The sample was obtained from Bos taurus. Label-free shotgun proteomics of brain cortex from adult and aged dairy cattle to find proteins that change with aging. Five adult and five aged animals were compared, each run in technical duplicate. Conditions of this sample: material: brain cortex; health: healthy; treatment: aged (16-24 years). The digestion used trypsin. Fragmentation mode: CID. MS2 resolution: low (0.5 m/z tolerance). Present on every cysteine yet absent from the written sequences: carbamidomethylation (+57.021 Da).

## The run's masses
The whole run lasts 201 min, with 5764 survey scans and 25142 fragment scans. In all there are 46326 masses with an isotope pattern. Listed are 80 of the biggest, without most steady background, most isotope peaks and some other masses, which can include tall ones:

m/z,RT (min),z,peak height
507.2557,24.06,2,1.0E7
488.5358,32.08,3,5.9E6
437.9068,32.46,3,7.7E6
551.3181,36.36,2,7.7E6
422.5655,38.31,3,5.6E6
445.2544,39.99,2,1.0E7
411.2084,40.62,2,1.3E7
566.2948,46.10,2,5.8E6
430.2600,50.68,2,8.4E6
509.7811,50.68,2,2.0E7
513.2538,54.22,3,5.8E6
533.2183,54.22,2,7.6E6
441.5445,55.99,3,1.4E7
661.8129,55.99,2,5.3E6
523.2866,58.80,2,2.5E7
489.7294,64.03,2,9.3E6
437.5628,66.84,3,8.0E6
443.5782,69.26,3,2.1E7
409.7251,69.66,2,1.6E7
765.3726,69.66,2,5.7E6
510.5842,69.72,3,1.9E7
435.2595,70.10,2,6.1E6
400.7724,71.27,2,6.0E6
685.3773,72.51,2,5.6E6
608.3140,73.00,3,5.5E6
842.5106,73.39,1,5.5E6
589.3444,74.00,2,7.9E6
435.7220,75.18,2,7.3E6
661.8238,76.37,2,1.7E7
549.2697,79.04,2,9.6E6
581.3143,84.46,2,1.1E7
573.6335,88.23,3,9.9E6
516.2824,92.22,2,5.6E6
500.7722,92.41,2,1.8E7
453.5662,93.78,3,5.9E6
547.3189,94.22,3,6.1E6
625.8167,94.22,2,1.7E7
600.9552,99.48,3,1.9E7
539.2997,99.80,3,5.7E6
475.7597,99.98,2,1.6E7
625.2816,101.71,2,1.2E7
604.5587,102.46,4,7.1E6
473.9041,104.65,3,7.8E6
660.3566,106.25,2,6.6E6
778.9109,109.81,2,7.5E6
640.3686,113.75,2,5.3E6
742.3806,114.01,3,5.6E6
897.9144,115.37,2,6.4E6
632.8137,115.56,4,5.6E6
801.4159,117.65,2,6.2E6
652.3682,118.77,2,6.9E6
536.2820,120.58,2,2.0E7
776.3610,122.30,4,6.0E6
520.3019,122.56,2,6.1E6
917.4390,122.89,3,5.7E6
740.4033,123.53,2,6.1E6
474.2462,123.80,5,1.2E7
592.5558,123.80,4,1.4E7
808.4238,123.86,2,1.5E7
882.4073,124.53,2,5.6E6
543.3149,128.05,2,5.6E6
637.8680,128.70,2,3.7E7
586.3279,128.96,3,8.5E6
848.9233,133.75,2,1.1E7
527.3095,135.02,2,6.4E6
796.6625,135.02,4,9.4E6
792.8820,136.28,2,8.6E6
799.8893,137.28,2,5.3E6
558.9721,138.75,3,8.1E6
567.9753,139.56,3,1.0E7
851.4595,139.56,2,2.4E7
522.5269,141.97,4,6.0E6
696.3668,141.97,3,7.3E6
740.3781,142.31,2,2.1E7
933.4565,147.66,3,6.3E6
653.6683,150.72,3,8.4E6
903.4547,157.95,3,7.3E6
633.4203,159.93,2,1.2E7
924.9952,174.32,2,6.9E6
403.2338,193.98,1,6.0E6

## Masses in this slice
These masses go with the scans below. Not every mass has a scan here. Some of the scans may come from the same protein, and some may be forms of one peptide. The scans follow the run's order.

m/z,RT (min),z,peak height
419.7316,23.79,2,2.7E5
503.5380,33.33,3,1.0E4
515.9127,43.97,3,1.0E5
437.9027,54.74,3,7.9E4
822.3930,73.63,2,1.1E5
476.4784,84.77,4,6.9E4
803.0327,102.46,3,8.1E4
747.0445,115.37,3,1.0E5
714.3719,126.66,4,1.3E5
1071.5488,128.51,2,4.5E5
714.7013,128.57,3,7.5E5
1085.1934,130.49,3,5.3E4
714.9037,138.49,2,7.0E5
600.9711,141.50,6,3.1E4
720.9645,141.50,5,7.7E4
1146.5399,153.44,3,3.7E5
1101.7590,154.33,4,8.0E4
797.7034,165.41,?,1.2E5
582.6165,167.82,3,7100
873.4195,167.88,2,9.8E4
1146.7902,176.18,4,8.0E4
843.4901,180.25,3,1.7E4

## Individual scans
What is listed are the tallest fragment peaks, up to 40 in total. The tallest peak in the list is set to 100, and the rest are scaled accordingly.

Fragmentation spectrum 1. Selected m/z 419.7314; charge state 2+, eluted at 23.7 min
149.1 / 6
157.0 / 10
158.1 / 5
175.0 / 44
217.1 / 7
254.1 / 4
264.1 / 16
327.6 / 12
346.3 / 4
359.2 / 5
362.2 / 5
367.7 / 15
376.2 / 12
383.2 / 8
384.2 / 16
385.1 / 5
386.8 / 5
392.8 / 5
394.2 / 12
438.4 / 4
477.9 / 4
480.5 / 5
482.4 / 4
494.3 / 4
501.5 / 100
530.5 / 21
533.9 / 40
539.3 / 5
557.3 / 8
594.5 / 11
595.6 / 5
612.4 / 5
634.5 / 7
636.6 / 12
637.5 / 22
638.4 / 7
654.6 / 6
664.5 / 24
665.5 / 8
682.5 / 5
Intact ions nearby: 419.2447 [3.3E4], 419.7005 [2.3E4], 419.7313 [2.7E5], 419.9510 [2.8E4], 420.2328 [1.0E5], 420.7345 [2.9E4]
Peak annotations:
mz,ion
175.0,y1
682.5,y6
327.6,b3
501.5,b5
664.5,b6
494.3,y4-H2O
Plausible peptides:
1. RLGSSYR - 0.10
2. RIGSSYR - 0.10
The I/L forms fit the peaks equally well.

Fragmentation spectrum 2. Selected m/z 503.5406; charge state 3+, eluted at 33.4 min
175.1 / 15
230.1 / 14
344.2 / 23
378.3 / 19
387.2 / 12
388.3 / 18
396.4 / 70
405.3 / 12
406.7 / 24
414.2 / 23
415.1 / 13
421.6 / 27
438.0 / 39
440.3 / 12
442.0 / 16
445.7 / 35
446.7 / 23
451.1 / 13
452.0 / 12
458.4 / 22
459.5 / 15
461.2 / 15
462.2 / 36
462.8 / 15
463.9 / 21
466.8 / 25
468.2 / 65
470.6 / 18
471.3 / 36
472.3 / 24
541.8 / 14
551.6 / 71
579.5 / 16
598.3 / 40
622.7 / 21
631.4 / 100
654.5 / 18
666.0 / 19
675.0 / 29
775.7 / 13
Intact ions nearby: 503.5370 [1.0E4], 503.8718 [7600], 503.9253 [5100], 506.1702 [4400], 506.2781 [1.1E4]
Peak annotations:
mz,ion
175.1,y1
468.2,y3
406.7,y6(2+)
471.3,y7(2+)
551.6,y8(2+)
631.4,y9(2+)
675.0,y10(2+)
445.7,b10(3+)
230.1,b2-H2O
Plausible peptides:
1. CSCCEMNVHRR - 0.99

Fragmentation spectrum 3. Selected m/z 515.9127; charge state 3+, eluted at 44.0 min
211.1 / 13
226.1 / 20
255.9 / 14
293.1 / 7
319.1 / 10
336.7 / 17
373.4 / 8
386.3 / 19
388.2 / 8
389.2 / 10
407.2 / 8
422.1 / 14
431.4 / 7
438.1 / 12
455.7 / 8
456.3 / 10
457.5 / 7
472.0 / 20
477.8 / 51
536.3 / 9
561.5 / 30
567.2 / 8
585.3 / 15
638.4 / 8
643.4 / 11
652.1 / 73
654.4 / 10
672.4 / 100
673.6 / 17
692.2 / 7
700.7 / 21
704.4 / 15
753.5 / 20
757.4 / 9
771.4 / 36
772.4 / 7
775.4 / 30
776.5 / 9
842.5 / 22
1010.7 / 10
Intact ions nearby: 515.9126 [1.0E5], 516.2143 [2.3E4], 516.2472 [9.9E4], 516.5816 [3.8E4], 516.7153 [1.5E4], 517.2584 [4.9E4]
Peak annotations:
mz,ion
319.1,y3
456.3,y4
585.3,y5
293.1,y5(2+)
672.4,y6
336.7,y6(2+)
771.4,y7
386.3,y7(2+)
842.5,y8
422.1,y8(2+)
652.1,y12(2+)
477.8,y13(3+)
407.2,b3
536.3,b4
704.4,b6
775.4,b7
388.2,b7(2+)
438.1,b8(2+)
700.7,b13(2+)
567.2,y5-H2O
654.4,y6-H2O
753.5,y7-H2O
561.5,y11-H2O(2+)
226.1,b2-H2O
389.2,b3-H2O
673.6,y6 iso1
772.4,y7 iso1
776.5,b7 iso1
Plausible peptides:
1. DKYEPAAVSEHGDK - 0.99

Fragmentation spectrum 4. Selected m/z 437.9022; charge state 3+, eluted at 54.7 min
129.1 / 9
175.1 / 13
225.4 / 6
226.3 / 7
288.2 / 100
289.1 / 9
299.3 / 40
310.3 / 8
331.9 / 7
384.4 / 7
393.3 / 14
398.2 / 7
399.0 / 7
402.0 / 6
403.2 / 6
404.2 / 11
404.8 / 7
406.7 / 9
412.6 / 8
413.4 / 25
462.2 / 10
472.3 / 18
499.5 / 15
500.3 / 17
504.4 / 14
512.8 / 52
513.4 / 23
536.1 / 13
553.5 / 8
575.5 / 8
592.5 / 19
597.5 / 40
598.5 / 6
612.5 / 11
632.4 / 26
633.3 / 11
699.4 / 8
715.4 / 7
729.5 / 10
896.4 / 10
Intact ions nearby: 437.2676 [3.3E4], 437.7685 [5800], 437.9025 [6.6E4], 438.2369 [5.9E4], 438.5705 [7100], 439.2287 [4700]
Peak annotations:
mz,ion
175.1,y1
288.2,y2
403.2,y3
500.3,y4
597.5,y5
299.3,y5(2+)
536.1,y9(2+)
592.5,y10(2+)
472.3,b4
715.4,b6
406.7,b7(2+)
512.8,b9(2+)
598.5,y5 iso1
Plausible peptides:
1. KLDDDKPPDIR - 0.99

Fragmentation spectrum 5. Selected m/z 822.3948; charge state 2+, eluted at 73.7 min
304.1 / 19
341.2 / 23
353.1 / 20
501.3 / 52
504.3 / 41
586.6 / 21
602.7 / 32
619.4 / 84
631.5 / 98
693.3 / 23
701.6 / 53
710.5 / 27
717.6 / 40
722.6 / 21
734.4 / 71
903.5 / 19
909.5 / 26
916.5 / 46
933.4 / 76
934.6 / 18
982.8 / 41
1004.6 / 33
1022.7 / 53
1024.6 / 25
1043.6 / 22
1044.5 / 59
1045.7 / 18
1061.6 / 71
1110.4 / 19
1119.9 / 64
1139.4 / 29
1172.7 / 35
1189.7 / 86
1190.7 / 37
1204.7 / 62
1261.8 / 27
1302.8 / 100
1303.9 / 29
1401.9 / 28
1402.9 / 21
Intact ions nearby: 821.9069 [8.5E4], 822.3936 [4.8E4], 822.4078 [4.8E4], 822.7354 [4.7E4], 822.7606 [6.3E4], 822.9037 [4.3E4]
Peak annotations:
mz,ion
304.1,y2
504.3,y4
619.4,y5
734.4,y6
933.4,y8
1061.6,y9
1189.7,y10
1302.8,y11
1401.9,y12
701.6,y12(2+)
341.2,b3
710.5,b6
909.5,b8
1024.6,b9
1139.4,b10
1043.6,y9-H2O
586.6,y10-H2O(2+)
693.3,b6-NH3
1190.7,y10 iso1
1303.9,y11 iso1
1402.9,y12 iso1
Plausible peptides:
1. IQVLQQQADDAEER at M+1 - 0.90

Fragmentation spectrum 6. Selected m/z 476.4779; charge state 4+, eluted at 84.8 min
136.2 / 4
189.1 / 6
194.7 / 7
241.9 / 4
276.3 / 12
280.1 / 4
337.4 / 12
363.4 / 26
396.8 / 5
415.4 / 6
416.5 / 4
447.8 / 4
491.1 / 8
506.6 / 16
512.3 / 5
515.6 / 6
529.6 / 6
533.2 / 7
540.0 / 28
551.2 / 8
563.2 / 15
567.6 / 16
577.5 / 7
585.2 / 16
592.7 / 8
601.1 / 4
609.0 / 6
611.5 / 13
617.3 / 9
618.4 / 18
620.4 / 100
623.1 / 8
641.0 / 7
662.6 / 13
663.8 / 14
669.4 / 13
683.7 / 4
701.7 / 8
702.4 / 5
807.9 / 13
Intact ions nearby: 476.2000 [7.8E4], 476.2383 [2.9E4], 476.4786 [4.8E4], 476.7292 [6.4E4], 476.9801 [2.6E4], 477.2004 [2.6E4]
Peak annotations: none made
Plausible peptides: no reliable match

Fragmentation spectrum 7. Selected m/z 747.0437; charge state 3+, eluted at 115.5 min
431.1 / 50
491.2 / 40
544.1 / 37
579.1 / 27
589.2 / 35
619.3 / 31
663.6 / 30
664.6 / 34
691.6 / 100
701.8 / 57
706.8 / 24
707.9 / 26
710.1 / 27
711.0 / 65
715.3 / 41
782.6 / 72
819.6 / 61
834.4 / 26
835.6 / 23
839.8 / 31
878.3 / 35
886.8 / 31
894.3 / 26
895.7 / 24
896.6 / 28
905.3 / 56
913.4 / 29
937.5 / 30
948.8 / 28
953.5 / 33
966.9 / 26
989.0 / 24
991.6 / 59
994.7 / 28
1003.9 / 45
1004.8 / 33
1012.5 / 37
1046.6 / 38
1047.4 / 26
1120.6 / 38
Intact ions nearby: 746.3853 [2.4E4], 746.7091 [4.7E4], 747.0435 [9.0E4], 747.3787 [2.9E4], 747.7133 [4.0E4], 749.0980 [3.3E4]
Peak annotations:
mz,ion
491.2,y4
619.3,y5
896.6,y7
953.5,y8
948.8,y17(2+)
1046.6,b19(2+)
878.3,y7-H2O
994.7,b9-H2O
782.6,b7 or y6
1012.5,b9 or y18(2+)
Plausible peptides:
1. TLQIVQVTEADSGNYQCIAK at M+1 - 0.90

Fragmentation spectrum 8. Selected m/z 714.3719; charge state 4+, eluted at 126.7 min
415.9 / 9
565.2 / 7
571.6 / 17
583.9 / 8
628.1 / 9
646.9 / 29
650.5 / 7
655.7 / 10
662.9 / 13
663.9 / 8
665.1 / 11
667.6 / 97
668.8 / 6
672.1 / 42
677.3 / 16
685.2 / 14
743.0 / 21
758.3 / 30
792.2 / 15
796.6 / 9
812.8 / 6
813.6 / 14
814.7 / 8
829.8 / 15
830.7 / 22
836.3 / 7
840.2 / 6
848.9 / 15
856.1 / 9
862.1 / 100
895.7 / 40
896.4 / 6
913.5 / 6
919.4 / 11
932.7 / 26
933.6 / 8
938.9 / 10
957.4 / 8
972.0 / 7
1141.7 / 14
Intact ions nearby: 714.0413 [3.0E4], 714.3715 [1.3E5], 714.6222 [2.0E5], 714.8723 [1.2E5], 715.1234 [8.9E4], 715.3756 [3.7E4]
Peak annotations:
mz,ion
830.7,y7
415.9,y7(2+)
1141.7,y10
571.6,y10(2+)
628.1,y11(2+)
836.3,y15(2+)
758.3,y20(3+)
796.6,y21(3+)
829.8,y22(3+)
862.1,y23(3+)
895.7,y24(3+)
919.4,y25(3+)
565.2,b6-H2O
Plausible peptides:
1. VATPVDWKN(deam)GDSVMVLPTIPEEEAKK - 0.60
2. VATPVDWKNGDSVMVLPTIPEEEAKK at M+1 - 0.20
The 1 Da shift has two readings: isotope or deamidation.

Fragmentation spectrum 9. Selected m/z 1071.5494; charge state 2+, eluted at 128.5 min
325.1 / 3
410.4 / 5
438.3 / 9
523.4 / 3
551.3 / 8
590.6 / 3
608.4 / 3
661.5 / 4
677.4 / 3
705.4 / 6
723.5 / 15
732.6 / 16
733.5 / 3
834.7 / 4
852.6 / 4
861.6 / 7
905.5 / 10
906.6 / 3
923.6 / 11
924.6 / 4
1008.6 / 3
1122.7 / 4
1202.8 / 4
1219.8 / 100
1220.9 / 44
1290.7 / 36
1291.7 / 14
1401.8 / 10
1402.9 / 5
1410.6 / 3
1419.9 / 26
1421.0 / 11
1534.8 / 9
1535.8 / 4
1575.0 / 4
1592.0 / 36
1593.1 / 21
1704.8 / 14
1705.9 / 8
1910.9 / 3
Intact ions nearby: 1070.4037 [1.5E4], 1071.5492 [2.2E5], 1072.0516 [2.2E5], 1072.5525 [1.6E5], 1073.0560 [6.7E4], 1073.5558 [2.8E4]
Peak annotations:
mz,ion
661.5,y6
732.6,y7
861.6,y8
1008.6,y9
1122.7,y10
1219.8,y11
1290.7,y12
1419.9,y13
1534.8,y14
1592.0,y15
1704.8,y16
325.1,b4
438.3,b5
551.3,b6
608.4,b7
723.5,b8
852.6,b9
923.6,b10
1410.6,b14
1910.9,b19
1202.8,y11-NH3
1401.8,y13-H2O
1575.0,y15-NH3
590.6,b7-H2O
705.4,b8-H2O
834.7,b9-H2O
905.5,b10-H2O
410.4,a5
523.4,a6
733.5,y7 iso1
906.6,b10-H2O iso1
924.6,b10 iso1
1220.9,y11 iso1
1291.7,y12 iso1
1402.9,y13-H2O iso1
1421.0,y13 iso1
1535.8,y14 iso1
1593.1,y15 iso1
1705.9,y16 iso1
Plausible peptides:
1. PGGLLLGDEAPNFEANTTIGR - 0.99

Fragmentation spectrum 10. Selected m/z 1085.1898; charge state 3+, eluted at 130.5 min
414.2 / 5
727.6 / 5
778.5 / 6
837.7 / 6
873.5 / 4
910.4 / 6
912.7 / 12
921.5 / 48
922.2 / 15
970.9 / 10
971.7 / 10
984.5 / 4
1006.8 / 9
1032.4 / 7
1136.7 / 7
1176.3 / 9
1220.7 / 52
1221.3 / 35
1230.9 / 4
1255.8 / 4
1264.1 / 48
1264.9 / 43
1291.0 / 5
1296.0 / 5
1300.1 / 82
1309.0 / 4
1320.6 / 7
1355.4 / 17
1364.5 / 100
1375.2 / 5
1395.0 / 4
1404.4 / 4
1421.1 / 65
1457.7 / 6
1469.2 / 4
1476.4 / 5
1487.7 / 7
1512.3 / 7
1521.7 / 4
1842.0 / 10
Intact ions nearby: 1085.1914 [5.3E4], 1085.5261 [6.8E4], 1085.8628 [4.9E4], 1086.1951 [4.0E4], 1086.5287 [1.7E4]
Peak annotations:
mz,ion
1230.9,y10
1487.7,y12
1842.0,y15
921.5,y15(2+)
970.9,y16(2+)
1006.8,y17(2+)
1136.7,y19(2+)
1220.7,y21(2+)
1264.1,y22(2+)
1300.1,y23(2+)
1364.5,y24(2+)
1421.1,y25(2+)
414.2,b4
727.6,b7
912.7,y15-H2O(2+)
1291.0,y23-H2O(2+)
1355.4,y24-H2O(2+)
1296.0,b13-H2O
1395.0,b14-H2O
Plausible peptides:
1. VSVQLEASPAFLAVPEKEQETYCICGN(deam)GR - 0.35

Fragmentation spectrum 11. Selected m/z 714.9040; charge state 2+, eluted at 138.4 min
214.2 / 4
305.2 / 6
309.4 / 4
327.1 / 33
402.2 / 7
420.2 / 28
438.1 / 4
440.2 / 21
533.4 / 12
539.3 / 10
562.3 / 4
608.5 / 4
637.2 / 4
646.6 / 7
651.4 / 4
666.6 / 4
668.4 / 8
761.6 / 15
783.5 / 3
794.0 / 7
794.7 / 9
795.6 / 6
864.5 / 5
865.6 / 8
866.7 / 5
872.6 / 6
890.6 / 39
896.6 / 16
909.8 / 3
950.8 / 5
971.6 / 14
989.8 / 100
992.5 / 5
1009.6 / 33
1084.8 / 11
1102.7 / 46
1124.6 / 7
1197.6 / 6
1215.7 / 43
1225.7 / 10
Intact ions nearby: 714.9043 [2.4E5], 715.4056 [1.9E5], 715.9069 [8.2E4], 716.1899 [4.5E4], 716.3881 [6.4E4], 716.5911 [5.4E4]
Peak annotations:
mz,ion
305.2,y3
420.2,y4
533.4,y5
646.6,y6
761.6,y7
890.6,y8
989.8,y9
1102.7,y10
1215.7,y11
608.5,y11(2+)
214.2,b2
327.1,b3
440.2,b4
539.3,b5
668.4,b6
783.5,b7
896.6,b8
1009.6,b9
1124.6,b10
1225.7,b11
402.2,y4-H2O
872.6,y8-H2O
971.6,y9-H2O
1084.8,y10-H2O
309.4,b3-H2O
651.4,b6-NH3
992.5,b9-NH3
Plausible peptides:
1. NVLIVEDIIDTGK - 0.99

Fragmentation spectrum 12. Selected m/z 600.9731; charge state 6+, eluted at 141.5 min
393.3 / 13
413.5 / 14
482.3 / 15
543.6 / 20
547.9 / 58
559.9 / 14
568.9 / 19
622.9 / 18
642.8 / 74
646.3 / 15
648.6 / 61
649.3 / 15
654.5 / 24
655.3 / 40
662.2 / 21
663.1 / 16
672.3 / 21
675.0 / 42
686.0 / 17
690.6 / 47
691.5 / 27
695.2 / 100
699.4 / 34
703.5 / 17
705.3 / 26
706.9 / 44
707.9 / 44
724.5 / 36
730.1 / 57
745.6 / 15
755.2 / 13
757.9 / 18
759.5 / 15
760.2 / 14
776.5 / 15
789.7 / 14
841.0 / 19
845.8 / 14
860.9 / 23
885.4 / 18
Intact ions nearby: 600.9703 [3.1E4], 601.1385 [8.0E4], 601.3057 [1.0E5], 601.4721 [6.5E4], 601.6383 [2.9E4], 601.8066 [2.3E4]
Peak annotations:
mz,ion
393.3,y3
745.6,y12(2+)
654.5,y16(3+)
730.1,y18(3+)
547.9,b15(3+)
885.4,b16(2+)
Plausible peptides:
1. ACVVHGSDLKDMTPEQLDDILKYHTEIVFAR - 0.90

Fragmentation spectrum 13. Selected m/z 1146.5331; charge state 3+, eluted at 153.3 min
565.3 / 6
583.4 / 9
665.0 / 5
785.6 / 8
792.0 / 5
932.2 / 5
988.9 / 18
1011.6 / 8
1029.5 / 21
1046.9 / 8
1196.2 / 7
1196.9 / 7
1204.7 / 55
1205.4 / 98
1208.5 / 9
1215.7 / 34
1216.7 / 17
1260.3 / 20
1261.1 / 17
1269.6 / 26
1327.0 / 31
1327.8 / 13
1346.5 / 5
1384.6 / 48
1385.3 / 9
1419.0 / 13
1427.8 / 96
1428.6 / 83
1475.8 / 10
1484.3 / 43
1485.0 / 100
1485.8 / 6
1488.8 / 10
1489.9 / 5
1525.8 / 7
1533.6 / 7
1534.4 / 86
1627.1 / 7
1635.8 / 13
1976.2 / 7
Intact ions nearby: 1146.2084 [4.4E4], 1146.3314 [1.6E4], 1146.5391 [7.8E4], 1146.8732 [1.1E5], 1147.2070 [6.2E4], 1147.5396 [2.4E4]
Peak annotations:
mz,ion
1215.7,y10
665.0,y11(2+)
1488.8,y12
1635.8,y13
988.9,y16(2+)
1205.4,y20(2+)
1269.6,y21(2+)
1327.0,y22(2+)
1384.6,y23(2+)
1427.8,y24(2+)
1485.0,y25(2+)
1534.4,y26(2+)
583.4,b6
785.6,b8
1029.5,b10
1196.2,y20-H2O(2+)
1475.8,y25-H2O(2+)
565.3,b6-H2O
1011.6,b10-H2O
1208.5,b22-H2O(2+)
1046.9,y17(2+) or b19-H2O(2+)
1216.7,y10 iso1
1489.9,y12 iso1
Plausible peptides:
1. SPSVVISDDEPGYDLN(deam)LFCIPNHYAEDLEK - 0.85
2. SPSVVISDDEPGYDLNLFCIPN(deam)HYAEDLEK - 0.05
The peaks do not settle the modification site.

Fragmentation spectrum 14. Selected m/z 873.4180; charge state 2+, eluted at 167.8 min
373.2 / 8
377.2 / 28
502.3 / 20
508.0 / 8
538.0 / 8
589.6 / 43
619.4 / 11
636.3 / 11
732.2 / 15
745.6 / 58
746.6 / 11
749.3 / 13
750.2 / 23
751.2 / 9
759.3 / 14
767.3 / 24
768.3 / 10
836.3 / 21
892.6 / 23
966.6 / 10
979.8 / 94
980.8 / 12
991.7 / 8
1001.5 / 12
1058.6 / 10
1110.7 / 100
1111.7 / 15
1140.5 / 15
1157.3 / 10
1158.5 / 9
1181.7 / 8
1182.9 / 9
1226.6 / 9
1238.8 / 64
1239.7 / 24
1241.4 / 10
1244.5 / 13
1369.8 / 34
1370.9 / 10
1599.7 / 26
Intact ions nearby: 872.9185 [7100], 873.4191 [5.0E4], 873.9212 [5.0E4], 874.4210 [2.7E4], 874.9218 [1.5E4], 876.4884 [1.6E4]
Peak annotations:
mz,ion
373.2,y3
502.3,y4
589.6,y5
745.6,y7
892.6,y8
979.8,y9
1110.7,y10
1181.7,y11
1238.8,y12
1369.8,y13
759.3,y14(2+)
377.2,b3
636.3,b6
767.3,b7
1001.5,b9
1244.5,b12
1599.7,b15
619.4,b6-NH3
749.3,b7-H2O
836.3,b8-H2O
1140.5,b11-NH3
1226.6,b12-H2O
750.2,b7-NH3 or y14-H2O(2+)
746.6,y7 iso1
768.3,b7 iso1
980.8,y9 iso1
1111.7,y10 iso1
1239.7,y12 iso1
1370.9,y13 iso1
Plausible peptides:
1. NDFMGAMSFGVSELLK - 0.99

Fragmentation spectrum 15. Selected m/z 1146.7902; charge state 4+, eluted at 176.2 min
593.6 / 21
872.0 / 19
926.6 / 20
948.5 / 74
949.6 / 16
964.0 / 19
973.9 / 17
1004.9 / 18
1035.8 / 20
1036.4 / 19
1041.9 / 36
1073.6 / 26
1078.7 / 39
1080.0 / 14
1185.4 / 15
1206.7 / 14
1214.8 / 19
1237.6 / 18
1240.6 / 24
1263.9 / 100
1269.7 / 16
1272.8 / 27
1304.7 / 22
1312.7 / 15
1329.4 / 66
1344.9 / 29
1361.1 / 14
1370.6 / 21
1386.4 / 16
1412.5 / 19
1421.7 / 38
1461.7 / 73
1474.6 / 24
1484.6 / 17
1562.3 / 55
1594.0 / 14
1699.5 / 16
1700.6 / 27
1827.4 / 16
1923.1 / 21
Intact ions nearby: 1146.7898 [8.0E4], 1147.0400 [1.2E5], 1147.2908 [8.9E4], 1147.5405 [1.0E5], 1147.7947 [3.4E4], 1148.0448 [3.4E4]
Peak annotations:
mz,ion
593.6,y10(2+)
1272.8,y11
1078.7,y19(2+)
1206.7,y21(2+)
1263.9,y22(2+)
1329.4,y23(2+)
1386.4,y24(2+)
1421.7,y25(2+)
1562.3,y28(2+)
1080.0,y29(3+)
1923.1,y34(2+)
926.6,b8
1073.6,b9
1461.7,b12
872.0,b15(2+)
1474.6,b25(2+)
1700.6,b30(2+)
948.5,y25(3+) or y17(2+)
Plausible peptides:
1. VYDACMDAFDCLPLAALMN(deam)QQFLCVHGGLSPEINTLDDIR - 0.55
2. VYDACMDAFDCLPLAALMNQ(deam)QFLCVHGGLSPEINTLDDIR - 0.15
3. VYDACMDAFDCLPLAALMNQQFLCVHGGLSPEINTLDDIR at M+1 - 0.10
4. VYDACMDAFDCLPLAALMNQQ(deam)FLCVHGGLSPEINTLDDIR - 0.10

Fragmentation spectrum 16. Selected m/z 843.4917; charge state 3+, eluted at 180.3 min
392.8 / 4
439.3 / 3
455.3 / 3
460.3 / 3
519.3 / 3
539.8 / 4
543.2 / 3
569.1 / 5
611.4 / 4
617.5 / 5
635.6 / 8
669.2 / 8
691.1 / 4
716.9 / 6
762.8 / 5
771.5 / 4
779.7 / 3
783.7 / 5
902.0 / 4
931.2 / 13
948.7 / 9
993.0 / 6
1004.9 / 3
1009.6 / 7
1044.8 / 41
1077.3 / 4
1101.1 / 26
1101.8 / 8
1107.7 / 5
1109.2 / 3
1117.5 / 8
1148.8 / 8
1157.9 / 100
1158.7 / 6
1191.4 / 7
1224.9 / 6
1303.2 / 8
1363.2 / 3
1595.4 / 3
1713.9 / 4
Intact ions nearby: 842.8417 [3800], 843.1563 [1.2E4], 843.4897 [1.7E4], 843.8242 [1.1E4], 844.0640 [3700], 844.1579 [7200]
Peak annotations:
mz,ion
1303.2,y12
1044.8,y19(2+)
1101.1,y20(2+)
1157.9,y21(2+)
783.7,b7
1009.6,b9
1191.4,b22(2+)
1148.8,y21-H2O(2+)
Plausible peptides:
1. NVLIVEDIIDTGKTMQTLLALVK at M+1 - 0.90

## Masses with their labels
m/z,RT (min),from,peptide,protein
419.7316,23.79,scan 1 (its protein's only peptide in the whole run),RLGSSYR (only a guess),"SIN3A, if the peptide is right (rests on one peptide)"
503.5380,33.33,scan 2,CSCCEMNVHRR,PRKCG
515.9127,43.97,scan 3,DKYEPAAVSEHGDK,ATP1A1
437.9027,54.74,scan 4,KLDDDKPPDIR,PHF24
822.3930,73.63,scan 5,IQVLQQQADDAEER at M+1,TPM3
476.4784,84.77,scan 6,unknown,-
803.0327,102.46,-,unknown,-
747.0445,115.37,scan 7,TLQIVQVTEADSGNYQCIAK at M+1,NRCAM
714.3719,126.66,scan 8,VATPVDWKN(deam)GDSVMVLPTIPEEEAKK (uncertain),"PRDX6, if the peptide is right"
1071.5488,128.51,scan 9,PGGLLLGDEAPNFEANTTIGR,PRDX6
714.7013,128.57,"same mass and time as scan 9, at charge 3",PGGLLLGDEAPNFEANTTIGR,PRDX6
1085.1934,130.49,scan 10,VSVQLEASPAFLAVPEKEQETYCICGN(deam)GR (only a guess),"A2M, if the peptide is right"
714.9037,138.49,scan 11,NVLIVEDIIDTGK,HPRT1
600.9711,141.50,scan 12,ACVVHGSDLKDMTPEQLDDILKYHTEIVFAR,ATP1A1
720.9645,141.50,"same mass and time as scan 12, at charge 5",ACVVHGSDLKDMTPEQLDDILKYHTEIVFAR,ATP1A1
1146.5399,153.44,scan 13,SPSVVISDDEPGYDLN(deam)LFCIPNHYAEDLEK (site uncertain),HPRT1
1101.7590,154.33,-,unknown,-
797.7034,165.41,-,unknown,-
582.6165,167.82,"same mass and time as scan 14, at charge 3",NDFMGAMSFGVSELLK,PRKCG
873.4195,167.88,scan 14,NDFMGAMSFGVSELLK,PRKCG
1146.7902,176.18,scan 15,VYDACMDAFDCLPLAALMN(deam)QQFLCVHGGLSPEINTLDDIR (modification uncertain),PPP3CA
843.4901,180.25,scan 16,NVLIVEDIIDTGKTMQTLLALVK at M+1,HPRT1

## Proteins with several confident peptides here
- Scans 2 and 14: 2 peptides of Protein kinase C gamma type (PRKCG, P05128). These scans cover residues 116-126 and 238-253 of its 682 residues.
- Scans 3 and 12: 2 peptides of Sodium/potassium-transporting ATPase subunit alpha-1 (ATP1A1, Q08DA1). These scans cover residues 8-21 and 660-690 of its 1021 residues.
- Scans 11, 13 and 16: 3 peptides of Hypoxanthine-guanine phosphoribosyltransferase (HPRT1, Q3SZ18). These scans cover residues 5-34 and 129-151 of its 218 residues.